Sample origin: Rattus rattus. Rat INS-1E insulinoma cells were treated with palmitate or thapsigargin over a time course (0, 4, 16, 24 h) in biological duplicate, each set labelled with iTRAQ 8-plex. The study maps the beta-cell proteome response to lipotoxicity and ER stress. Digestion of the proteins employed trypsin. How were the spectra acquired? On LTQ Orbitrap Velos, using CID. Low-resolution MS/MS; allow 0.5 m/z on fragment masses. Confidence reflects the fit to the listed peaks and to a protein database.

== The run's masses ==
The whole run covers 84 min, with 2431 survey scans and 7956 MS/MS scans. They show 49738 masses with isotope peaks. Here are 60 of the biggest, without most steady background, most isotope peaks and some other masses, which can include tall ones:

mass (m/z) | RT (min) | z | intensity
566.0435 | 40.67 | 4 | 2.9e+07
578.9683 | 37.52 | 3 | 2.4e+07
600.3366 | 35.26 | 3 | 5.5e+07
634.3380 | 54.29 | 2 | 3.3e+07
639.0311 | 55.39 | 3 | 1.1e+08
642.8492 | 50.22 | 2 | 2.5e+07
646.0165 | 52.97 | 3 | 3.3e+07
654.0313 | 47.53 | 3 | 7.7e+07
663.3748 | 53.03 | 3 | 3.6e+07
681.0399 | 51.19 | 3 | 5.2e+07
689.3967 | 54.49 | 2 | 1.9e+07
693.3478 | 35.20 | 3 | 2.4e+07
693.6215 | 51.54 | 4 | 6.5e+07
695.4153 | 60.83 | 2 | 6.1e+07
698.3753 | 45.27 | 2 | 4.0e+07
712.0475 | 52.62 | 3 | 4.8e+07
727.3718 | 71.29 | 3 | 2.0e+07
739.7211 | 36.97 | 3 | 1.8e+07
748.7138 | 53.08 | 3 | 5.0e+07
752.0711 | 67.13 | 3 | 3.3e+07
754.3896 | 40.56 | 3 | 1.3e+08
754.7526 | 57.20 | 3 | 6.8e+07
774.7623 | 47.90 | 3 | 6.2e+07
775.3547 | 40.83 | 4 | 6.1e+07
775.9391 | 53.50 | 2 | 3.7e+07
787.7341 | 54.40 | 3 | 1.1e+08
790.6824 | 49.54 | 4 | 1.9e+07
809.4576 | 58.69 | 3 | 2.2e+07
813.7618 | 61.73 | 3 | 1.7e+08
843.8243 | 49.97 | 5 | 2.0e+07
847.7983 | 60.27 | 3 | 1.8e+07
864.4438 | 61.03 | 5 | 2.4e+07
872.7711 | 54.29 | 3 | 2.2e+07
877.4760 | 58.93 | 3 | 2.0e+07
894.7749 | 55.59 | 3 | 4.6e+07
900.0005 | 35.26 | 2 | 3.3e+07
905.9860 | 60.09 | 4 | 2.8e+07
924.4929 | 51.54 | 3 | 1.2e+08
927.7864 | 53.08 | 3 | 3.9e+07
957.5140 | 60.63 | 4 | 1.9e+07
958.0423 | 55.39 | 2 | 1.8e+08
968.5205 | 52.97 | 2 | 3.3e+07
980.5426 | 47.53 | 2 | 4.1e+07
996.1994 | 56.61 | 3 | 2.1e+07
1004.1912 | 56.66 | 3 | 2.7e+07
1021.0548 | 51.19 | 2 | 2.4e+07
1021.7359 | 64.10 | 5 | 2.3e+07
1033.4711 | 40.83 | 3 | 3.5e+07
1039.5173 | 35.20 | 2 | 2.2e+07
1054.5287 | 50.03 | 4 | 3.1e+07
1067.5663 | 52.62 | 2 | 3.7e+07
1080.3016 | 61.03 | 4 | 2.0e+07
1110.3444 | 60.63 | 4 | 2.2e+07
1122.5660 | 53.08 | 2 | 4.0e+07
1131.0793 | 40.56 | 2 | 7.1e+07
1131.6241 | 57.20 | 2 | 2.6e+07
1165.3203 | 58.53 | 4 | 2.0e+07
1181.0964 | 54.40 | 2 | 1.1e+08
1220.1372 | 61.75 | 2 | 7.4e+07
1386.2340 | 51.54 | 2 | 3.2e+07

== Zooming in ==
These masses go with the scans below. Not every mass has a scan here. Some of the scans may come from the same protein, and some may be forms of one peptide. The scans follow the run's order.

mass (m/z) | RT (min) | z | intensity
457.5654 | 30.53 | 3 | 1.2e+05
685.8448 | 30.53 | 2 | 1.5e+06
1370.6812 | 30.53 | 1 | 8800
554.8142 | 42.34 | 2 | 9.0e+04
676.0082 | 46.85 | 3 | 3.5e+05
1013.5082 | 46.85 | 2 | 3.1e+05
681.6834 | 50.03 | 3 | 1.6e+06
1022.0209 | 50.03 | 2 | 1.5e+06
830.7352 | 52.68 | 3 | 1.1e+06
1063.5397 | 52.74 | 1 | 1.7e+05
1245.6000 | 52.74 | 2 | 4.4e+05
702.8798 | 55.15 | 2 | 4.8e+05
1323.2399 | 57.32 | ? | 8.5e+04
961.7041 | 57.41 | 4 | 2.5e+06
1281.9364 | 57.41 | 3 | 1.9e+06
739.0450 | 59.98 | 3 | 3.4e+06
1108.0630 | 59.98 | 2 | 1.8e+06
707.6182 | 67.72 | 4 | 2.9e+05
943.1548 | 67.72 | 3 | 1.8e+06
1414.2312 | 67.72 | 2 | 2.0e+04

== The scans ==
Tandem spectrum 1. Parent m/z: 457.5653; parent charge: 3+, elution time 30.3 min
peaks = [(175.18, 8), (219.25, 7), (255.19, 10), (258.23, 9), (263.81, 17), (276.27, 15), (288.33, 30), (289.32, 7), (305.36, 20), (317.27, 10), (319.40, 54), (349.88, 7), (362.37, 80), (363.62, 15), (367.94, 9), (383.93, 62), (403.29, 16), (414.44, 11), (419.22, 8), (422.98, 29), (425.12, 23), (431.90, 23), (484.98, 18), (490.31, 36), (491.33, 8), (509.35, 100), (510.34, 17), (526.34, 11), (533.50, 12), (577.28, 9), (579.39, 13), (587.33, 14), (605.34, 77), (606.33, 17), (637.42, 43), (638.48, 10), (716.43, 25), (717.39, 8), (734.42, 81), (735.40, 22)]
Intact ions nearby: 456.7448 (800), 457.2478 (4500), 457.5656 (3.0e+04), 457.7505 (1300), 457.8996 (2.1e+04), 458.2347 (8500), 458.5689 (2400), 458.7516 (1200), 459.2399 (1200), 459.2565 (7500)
Labelled peaks: 175.18 -> y1 +R, 288.33 -> y2 +I, 403.29 -> y3 +D, 490.31 -> y4 +S, 605.34 -> y5 +D, 734.42 -> y6 +E, 367.94 -> y6^2+, 431.90 -> y7^2+ +Q, 362.37 -> b1 +(itraq8)-G, 509.35 -> b2 +F, 637.42 -> b3 +Q, 319.40 -> b3^2+, 383.93 -> b4^2+ +E, 484.98 -> b6^2+ +DS, 587.33 -> y5-18, 533.50 -> b7-18^2+, 510.34 -> b2 M+1, 606.33 -> y5 M+1, 638.48 -> b3 M+1, 735.40 -> y6 M+1
Candidate: (itraq8)-GFQEDSDIR [confident]
Protein: Endoplasmic reticulum transmembrane helix translocase (Atp13a1, A6KAB6, Rattus norvegicus)

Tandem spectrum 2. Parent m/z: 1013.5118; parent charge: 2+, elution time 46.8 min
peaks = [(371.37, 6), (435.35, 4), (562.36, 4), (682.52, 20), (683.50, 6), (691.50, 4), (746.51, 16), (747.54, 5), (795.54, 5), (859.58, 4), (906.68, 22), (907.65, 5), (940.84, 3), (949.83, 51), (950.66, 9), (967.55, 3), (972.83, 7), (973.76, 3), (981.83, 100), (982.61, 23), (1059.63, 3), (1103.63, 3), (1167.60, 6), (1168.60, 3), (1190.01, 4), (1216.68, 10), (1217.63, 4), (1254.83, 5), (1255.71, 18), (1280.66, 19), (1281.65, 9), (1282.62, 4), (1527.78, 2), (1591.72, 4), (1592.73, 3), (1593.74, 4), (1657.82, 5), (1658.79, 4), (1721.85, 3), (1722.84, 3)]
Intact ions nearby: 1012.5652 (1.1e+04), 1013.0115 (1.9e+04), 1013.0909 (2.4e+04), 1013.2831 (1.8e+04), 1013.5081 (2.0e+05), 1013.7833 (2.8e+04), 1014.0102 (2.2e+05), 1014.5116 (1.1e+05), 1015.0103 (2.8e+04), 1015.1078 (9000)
Labelled peaks: 435.35 -> y3 +IM(ox)R, 746.51 -> y6 +PVD, 859.58 -> y7 +I, 1059.63 -> y9 +TV, 1593.74 -> y13, 562.36 -> b3 +(itraq8)-GAE, 691.50 -> b4 +E, 967.55 -> b6 +M(ox)E, 1167.60 -> b8 +TV, 1280.66 -> b9 +I, 1591.72 -> b12 +PVD, 747.54 -> y6 M+1, 1168.60 -> b8 M+1, 1281.65 -> b9 M+1, 1592.73 -> b12 M+1
Candidate: (itraq8)-GAEEM(ox)ETVIPVDIM(ox)R [confident]
Protein: Parkinson disease protein 7 homolog (Park7, O88767, Rattus norvegicus)

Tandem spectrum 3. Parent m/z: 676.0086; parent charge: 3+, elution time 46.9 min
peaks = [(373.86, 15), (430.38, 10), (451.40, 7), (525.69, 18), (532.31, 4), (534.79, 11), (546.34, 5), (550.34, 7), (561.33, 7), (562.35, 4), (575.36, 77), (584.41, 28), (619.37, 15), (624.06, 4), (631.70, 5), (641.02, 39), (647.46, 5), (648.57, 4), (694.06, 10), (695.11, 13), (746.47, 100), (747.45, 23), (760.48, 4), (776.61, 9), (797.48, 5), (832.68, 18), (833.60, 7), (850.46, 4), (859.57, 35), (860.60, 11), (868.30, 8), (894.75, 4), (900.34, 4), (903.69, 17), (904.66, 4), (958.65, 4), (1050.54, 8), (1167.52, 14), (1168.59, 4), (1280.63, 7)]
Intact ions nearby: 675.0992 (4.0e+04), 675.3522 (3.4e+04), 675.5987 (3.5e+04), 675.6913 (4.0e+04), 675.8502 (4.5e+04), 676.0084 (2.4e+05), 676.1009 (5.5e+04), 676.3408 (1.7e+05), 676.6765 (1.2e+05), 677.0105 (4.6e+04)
The same neutral mass as scan 2, at another charge and at about the same time. Recurring here: that scan's b8, b9, y6 and y7.
Labelled peaks: 550.34 -> y4, 746.47 -> y6 +PV, 373.86 -> y6^2+, 859.57 -> y7 +I, 430.38 -> y7^2+, 958.65 -> y8 +V, 797.48 -> y13^2+, 534.79 -> b7^2+, 1167.52 -> b8 +V, 584.41 -> b8^2+, 1280.63 -> b9 +I, 641.02 -> b9^2+, 532.31 -> y4-18, 1050.54 -> b7-18, 575.36 -> b8-18^2+, 747.45 -> y6 M+1, 860.60 -> y7 M+1, 1168.59 -> b8 M+1
Candidate: (itraq8)-GAEEM(ox)ETVIPVDIM(ox)R [confident]
Protein: Parkinson disease protein 7 homolog (Park7, O88767, Rattus norvegicus)

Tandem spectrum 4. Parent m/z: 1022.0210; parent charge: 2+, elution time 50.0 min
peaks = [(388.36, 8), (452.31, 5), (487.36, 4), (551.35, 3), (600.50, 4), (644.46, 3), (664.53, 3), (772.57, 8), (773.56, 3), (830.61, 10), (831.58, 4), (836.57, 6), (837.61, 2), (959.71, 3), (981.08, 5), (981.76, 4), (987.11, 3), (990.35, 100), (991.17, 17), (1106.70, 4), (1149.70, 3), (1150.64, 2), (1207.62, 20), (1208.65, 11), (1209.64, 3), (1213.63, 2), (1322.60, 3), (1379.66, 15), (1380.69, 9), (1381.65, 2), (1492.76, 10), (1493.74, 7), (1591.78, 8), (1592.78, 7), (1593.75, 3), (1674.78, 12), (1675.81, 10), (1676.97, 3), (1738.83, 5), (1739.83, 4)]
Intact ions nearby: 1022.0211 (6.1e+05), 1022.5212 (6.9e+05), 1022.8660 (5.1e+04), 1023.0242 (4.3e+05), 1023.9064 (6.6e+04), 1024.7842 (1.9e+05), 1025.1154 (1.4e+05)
Labelled peaks: 644.46 -> y5, 830.61 -> y7 +GE, 1106.70 -> y9 +FE, 1207.62 -> y10 +T, 1322.60 -> y11 +D, 1379.66 -> y12 +G, 1492.76 -> y13 +L, 1591.78 -> y14 +V, 452.31 -> b1 +(itraq8)-M(ox), 551.35 -> b2 +V, 664.53 -> b3 +L, 836.57 -> b5 +GD, 1213.63 -> b8 +TFE, 1738.83 -> b13-17, 831.58 -> y7 M+1, 837.61 -> b5 M+1, 1208.65 -> y10 M+1, 1380.69 -> y12 M+1, 1493.74 -> y13 M+1, 1592.78 -> y14 M+1, 1739.83 -> b13-17 M+1
Candidate: (itraq8)-M(ox)VLGDTFEGEQEVIR [confident]
Protein: Cytochrome P450 20A1 (Cyp20a1, Q6P7D4, Rattus norvegicus)

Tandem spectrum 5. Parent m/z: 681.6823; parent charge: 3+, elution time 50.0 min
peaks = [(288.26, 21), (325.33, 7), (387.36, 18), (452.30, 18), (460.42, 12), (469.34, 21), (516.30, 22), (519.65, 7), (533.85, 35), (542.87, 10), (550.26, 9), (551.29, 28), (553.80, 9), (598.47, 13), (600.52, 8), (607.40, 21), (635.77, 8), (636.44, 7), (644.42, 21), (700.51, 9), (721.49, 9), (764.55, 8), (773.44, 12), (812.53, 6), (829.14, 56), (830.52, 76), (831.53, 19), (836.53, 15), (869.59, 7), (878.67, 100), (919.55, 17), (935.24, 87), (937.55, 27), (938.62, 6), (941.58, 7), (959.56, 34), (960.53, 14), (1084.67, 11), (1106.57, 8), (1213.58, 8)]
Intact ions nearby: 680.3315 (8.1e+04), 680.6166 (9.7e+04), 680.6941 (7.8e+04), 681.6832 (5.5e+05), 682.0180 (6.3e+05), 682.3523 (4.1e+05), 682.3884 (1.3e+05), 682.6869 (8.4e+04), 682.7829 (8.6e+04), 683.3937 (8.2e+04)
The same neutral mass as scan 4, in a different charge state and at about the same time. Shared peaks include that scan's b1, b2, b5, b8, y5, y7 and y9.
Labelled peaks: 288.26 -> y2 +IR, 387.36 -> y3 +V, 516.30 -> y4 +E, 644.42 -> y5 +Q, 773.44 -> y6 +E, 830.52 -> y7 +G, 959.56 -> y8 +E, 1106.57 -> y9 +F, 553.80 -> y9^2+, 452.30 -> b1 +(itraq8)-M(ox), 551.29 -> b2 +V, 721.49 -> b4 +LG, 836.53 -> b5 +D, 937.55 -> b6 +T, 469.34 -> b6^2+, 1084.67 -> b7 +F, 542.87 -> b7^2+, 1213.58 -> b8 +E, 607.40 -> b8^2+, 635.77 -> b9^2+ +G, 700.51 -> b10^2+ +E, 764.55 -> b11^2+ +Q, 829.14 -> b12^2+ +E, 878.67 -> b13^2+ +V, 935.24 -> b14^2+ +I, 812.53 -> y7-18, 941.58 -> y8-18, 919.55 -> b6-18, 533.85 -> b7-18^2+, 598.47 -> b8-18^2+, 869.59 -> b13-18^2+, 636.44 -> a3, 831.53 -> y7 M+1, 938.62 -> b6 M+1, 960.53 -> y8 M+1
Candidate: (itraq8)-M(ox)VLGDTFEGEQEVIR [confident]
Protein: Cytochrome P450 20A1 (Cyp20a1, Q6P7D4, Rattus norvegicus)

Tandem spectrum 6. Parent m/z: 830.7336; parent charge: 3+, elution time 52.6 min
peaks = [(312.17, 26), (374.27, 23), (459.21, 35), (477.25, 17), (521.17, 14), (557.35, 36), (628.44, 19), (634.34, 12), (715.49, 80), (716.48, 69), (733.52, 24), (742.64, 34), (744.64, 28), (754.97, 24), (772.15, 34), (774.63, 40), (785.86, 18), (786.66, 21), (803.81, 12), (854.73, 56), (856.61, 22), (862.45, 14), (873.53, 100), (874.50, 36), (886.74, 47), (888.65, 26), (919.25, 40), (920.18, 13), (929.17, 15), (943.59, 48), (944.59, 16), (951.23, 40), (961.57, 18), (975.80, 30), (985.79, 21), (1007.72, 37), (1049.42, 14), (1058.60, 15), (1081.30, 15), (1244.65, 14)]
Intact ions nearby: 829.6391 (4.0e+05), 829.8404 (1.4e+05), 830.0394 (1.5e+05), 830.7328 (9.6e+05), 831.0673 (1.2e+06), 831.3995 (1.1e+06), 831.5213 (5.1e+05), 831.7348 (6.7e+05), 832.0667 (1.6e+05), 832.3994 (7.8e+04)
Labelled peaks: 521.17 -> y4, 634.34 -> y5 +I, 733.52 -> y6 +V, 862.45 -> y7 +E, 961.57 -> y8 +V, 1244.65 -> y11 +PSV, 774.63 -> b4, 873.53 -> b5 +V, 929.17 -> b14^2+, 985.79 -> b15^2+ +I, 874.50 -> b5 M+1
Candidate: (itraq8)-C(cam)PDPVPM(ox)EPSVVEVIC(cam)ERG [fairly confident]
Protein: Vacuolar protein sorting-associated protein 51 homolog (Vps51, A6HZC7, Rattus norvegicus)

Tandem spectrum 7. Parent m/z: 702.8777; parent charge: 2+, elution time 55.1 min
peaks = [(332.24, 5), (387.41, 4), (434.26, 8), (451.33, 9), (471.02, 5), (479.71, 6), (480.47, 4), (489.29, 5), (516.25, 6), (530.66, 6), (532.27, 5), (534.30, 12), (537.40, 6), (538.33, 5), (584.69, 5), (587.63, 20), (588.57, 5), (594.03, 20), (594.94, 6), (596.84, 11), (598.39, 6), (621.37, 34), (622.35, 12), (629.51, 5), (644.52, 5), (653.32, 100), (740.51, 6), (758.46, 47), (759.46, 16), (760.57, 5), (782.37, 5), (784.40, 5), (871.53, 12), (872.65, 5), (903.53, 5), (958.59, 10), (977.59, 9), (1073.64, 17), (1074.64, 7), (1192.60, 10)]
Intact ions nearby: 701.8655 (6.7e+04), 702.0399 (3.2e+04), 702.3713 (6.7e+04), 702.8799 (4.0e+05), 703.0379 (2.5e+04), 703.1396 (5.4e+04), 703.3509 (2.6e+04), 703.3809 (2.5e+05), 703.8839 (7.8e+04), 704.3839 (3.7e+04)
Labelled peaks: 629.51 -> y6, 871.53 -> y8 +NQ, 534.30 -> b2 +(itraq8)-ND, 740.51 -> y7-17, 516.25 -> b2-18, 758.46 -> b4-18, 958.59 -> b6-17, 872.65 -> y8 M+1
Candidate: (itraq8)-NDNQQAAALR [tentative]
Protein: RCG62362, isoform CRA_c (rCG_62362, A6HCG6, Rattus norvegicus), if the peptide is right

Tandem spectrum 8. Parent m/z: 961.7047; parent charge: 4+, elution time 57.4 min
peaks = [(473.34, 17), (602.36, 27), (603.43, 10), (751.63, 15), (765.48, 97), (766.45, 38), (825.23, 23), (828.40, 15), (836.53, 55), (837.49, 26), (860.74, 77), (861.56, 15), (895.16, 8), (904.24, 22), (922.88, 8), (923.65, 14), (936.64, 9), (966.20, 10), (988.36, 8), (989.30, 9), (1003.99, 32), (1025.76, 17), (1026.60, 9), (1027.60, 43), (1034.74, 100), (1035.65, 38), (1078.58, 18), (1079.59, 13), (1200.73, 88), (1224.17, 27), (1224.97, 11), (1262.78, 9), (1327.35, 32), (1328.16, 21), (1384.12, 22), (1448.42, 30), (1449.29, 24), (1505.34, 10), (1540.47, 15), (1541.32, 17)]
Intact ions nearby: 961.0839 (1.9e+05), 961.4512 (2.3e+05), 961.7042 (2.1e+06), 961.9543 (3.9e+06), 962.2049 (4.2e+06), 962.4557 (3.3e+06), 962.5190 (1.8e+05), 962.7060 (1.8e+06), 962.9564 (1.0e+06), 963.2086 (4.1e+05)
Labelled peaks: 473.34 -> y4, 602.36 -> y5 +E, 765.48 -> y6 +Y, 836.53 -> y7 +A, 1078.58 -> y9 +EL, 751.63 -> b10^2+, 825.23 -> b11^2+ +F, 860.74 -> b12^2+ +A, 904.24 -> b13^2+ +S, 1034.74 -> b15^2+ +TC(cam), 1262.78 -> b19^2+, 1327.35 -> b20^2+ +E, 1384.12 -> b21^2+ +I, 1448.42 -> b22^2+ +E, 1540.47 -> b24^2+ +LA, 895.16 -> b13-18^2+, 1025.76 -> b15-18^2+, 603.43 -> y5 M+1, 766.45 -> y6 M+1, 837.49 -> y7 M+1, 1079.59 -> y9 M+1
Candidate: (itraq8)-YLSNAYAREEFASTC(cam)PDDEEIELAYEQVAR [fairly confident]
Protein: Chloride intracellular channel protein 1 (Clic1, Q6MG61, Rattus norvegicus)

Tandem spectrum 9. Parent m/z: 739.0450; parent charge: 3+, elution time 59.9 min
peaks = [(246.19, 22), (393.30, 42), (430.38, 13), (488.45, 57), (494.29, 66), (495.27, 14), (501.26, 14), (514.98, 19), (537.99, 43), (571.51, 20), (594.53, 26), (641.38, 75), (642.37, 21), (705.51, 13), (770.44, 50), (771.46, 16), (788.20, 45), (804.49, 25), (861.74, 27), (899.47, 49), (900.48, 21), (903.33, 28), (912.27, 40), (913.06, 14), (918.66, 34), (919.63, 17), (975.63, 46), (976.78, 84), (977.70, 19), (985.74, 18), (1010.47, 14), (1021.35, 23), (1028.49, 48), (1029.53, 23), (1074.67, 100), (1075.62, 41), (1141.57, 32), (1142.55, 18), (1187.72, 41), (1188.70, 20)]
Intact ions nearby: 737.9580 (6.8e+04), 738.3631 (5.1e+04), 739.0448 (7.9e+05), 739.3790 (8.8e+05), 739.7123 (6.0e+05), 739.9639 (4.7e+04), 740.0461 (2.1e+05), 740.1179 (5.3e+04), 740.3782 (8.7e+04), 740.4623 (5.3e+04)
Labelled peaks: 246.19 -> y2 +AR, 393.30 -> y3 +M(ox), 494.29 -> y4 +T, 641.38 -> y5 +F, 770.44 -> y6 +E, 899.47 -> y7 +E, 1028.49 -> y8 +E, 514.98 -> y8^2+, 1141.57 -> y9 +I, 571.51 -> y9^2+, 705.51 -> b4, 804.49 -> b5 +V, 918.66 -> b6 +N, 975.63 -> b7 +G, 488.45 -> b7^2+, 1074.67 -> b8 +V, 537.99 -> b8^2+, 1187.72 -> b9 +I, 594.53 -> b9^2+, 788.20 -> b12^2+ +EEE, 861.74 -> b13^2+ +F, 912.27 -> b14^2+ +T, 985.74 -> b15^2+ +M(ox), 1021.35 -> b16^2+ +A, 1010.47 -> y8-18, 903.33 -> b14-18^2+, 976.78 -> b15-18^2+, 495.27 -> y4 M+1, 642.37 -> y5 M+1, 771.46 -> y6 M+1, 900.48 -> y7 M+1, 919.63 -> b6 M+1, 1029.53 -> y8 M+1, 1075.62 -> b8 M+1, 1142.55 -> y9 M+1, 1188.70 -> b9 M+1
Candidate: (itraq8)-TLADVNGVIEEEFTM(ox)AR [confident]
Protein: Kinesin heavy chain isoform 5C (Kif5c, P56536, Rattus norvegicus)

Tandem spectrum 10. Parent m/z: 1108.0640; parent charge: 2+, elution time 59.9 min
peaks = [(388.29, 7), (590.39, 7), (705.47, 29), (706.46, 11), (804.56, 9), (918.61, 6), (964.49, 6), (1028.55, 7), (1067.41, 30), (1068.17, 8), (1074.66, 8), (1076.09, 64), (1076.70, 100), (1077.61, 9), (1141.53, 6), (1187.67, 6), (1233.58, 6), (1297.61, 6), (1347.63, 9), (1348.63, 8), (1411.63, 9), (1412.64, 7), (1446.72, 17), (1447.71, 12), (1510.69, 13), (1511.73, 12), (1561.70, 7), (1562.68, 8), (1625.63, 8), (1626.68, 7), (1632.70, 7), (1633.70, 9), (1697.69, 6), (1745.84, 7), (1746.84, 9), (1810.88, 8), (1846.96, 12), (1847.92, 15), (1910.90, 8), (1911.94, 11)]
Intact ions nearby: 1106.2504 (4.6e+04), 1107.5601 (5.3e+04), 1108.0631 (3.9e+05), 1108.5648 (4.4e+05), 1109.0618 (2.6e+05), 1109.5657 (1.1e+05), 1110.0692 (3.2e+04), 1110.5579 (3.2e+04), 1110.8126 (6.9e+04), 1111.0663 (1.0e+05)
Same neutral mass as scan 9, at another charge and at about the same time. Recurring here: that scan's b4, b5, b6, b8, b9, y8 and y9.
Labelled peaks: 1028.55 -> y8, 1141.53 -> y9 +I, 1297.61 -> y11 +GV, 1411.63 -> y12 +N, 1510.69 -> y13 +V, 1625.63 -> y14 +D, 590.39 -> b3 +(itraq8)-TLA, 705.47 -> b4 +D, 804.56 -> b5 +V, 918.61 -> b6 +N, 1074.66 -> b8 +GV, 1187.67 -> b9 +I, 1412.64 -> y12 M+1, 1511.73 -> y13 M+1, 1626.68 -> y14 M+1
Candidate: (itraq8)-TLADVNGVIEEEFTM(ox)AR [fairly confident]
Protein: Kinesin heavy chain isoform 5C (Kif5c, P56536, Rattus norvegicus)

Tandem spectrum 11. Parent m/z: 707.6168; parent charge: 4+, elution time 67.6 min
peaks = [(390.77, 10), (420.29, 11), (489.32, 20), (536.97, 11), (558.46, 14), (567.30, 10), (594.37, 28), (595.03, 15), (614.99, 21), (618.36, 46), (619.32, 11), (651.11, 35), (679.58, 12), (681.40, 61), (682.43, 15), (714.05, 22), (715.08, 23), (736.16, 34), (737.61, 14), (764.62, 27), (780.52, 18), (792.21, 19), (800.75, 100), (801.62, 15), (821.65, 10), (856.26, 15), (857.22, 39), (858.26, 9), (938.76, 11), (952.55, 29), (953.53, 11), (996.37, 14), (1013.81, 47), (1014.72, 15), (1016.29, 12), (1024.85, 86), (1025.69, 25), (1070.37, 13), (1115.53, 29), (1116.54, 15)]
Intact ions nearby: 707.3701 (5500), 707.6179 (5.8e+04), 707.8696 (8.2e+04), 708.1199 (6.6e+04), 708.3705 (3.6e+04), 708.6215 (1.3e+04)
Labelled peaks: 489.32 -> y4, 618.36 -> y5 +E, 536.97 -> y9^2+, 594.37 -> y10^2+ +D, 651.11 -> y11^2+ +L, 736.16 -> y13^2+ +AV, 800.75 -> y14^2+ +E, 857.22 -> y15^2+ +I, 938.76 -> y16^2+ +Y, 996.37 -> y17^2+ +D, 1024.85 -> y18^2+ +G, 420.29 -> b1 +(itraq8)-D, 567.30 -> b2 +F, 681.40 -> b3 +N, 780.52 -> b4 +V, 952.55 -> b6 +GD, 1115.53 -> b7 +Y, 764.62 -> b11^2+, 1013.81 -> b15^2+, 1070.37 -> b16^2+ +L, 619.32 -> y5 M+1, 682.43 -> b3 M+1, 953.53 -> b6 M+1, 1116.54 -> b7 M+1
Candidate: (itraq8)-DFNVGDYIEAVLDRNLAENISR [confident]
Protein: Alpha-1,4 glucan phosphorylase (Pygb, G3V6Y6, Rattus norvegicus)

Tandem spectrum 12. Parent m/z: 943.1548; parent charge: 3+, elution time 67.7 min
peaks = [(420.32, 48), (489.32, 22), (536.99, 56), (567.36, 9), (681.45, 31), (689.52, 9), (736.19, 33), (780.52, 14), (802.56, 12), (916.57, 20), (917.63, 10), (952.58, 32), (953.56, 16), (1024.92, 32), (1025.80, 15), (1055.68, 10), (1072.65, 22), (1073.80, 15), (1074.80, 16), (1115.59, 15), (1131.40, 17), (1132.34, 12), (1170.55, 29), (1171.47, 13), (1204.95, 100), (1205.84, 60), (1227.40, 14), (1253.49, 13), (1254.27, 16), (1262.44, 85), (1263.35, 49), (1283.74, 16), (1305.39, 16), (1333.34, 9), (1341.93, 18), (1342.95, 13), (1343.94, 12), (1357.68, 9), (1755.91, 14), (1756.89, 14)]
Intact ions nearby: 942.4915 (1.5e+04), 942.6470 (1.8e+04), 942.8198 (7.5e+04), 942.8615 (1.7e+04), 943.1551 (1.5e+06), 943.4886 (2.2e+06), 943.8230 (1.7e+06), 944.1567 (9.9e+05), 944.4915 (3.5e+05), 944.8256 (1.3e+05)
The same neutral mass as scan 11, at another charge and at about the same time. Recurring here: scan 11's b3, b4, b6, b7, y4, y9^2+, y13^2+ and y18^2+.
Labelled peaks: 489.32 -> y4, 689.52 -> y6 +AE, 802.56 -> y7 +L, 916.57 -> y8 +N, 1072.65 -> y9 +R, 536.99 -> y9^2+, 736.19 -> y13^2+, 1024.92 -> y18^2+, 1131.40 -> y20^2+ +NV, 1204.95 -> y21^2+ +F, 420.32 -> b1 +(itraq8)-D, 567.36 -> b2 +F, 681.45 -> b3 +N, 780.52 -> b4 +V, 952.58 -> b6 +GD, 1115.59 -> b7 +Y, 1357.68 -> b9 +IE, 1755.91 -> b13, 1227.40 -> b19^2+, 1055.68 -> y9-17, 1170.55 -> b18^2+ or y10-17, 1283.74 -> b20^2+ or y11-17, 917.63 -> y8 M+1, 953.56 -> b6 M+1, 1073.80 -> y9 M+1, 1756.89 -> b13 M+1
Candidate: (itraq8)-DFNVGDYIEAVLDRNLAENISR [confident]
Protein: Alpha-1,4 glucan phosphorylase (Pygb, G3V6Y6, Rattus norvegicus)

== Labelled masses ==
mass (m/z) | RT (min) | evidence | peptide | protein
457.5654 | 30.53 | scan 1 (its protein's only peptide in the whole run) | (itraq8)-GFQEDSDIR | Atp13a1 (rests on one peptide)
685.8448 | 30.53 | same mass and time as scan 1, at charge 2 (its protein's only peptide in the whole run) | (itraq8)-GFQEDSDIR | Atp13a1 (rests on one peptide)
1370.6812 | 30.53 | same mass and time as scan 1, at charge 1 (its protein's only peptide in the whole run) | (itraq8)-GFQEDSDIR | Atp13a1 (rests on one peptide)
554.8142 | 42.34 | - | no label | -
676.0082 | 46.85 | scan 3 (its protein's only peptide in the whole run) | (itraq8)-GAEEM(ox)ETVIPVDIM(ox)R | Park7 (rests on one peptide)
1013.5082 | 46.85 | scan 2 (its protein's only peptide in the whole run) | (itraq8)-GAEEM(ox)ETVIPVDIM(ox)R | Park7 (rests on one peptide)
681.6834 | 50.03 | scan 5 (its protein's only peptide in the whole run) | (itraq8)-M(ox)VLGDTFEGEQEVIR | Cyp20a1 (rests on one peptide)
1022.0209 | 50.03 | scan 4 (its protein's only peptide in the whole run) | (itraq8)-M(ox)VLGDTFEGEQEVIR | Cyp20a1 (rests on one peptide)
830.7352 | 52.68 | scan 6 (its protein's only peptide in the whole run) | (itraq8)-C(cam)PDPVPM(ox)EPSVVEVIC(cam)ERG | Vps51 (rests on one peptide)
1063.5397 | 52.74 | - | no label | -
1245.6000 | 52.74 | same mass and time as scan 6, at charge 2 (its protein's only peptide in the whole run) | (itraq8)-C(cam)PDPVPM(ox)EPSVVEVIC(cam)ERG | Vps51 (rests on one peptide)
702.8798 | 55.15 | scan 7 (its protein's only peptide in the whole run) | (itraq8)-NDNQQAAALR (only a guess) | RCG62362, isoform CRA_c (A6HCG6), if the peptide is right (rests on one peptide)
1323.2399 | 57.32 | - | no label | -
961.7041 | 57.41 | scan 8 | (itraq8)-YLSNAYAREEFASTC(cam)PDDEEIELAYEQVAR | Clic1
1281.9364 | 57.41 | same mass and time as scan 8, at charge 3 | (itraq8)-YLSNAYAREEFASTC(cam)PDDEEIELAYEQVAR | Clic1
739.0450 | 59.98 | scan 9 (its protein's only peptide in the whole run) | (itraq8)-TLADVNGVIEEEFTM(ox)AR | Kif5c (rests on one peptide)
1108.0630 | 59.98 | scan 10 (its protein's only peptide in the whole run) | (itraq8)-TLADVNGVIEEEFTM(ox)AR | Kif5c (rests on one peptide)
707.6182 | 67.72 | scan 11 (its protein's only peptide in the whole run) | (itraq8)-DFNVGDYIEAVLDRNLAENISR | Pygb (rests on one peptide)
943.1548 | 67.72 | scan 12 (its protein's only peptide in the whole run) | (itraq8)-DFNVGDYIEAVLDRNLAENISR | Pygb (rests on one peptide)
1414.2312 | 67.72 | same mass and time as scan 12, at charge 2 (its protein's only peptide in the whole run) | (itraq8)-DFNVGDYIEAVLDRNLAENISR | Pygb (rests on one peptide)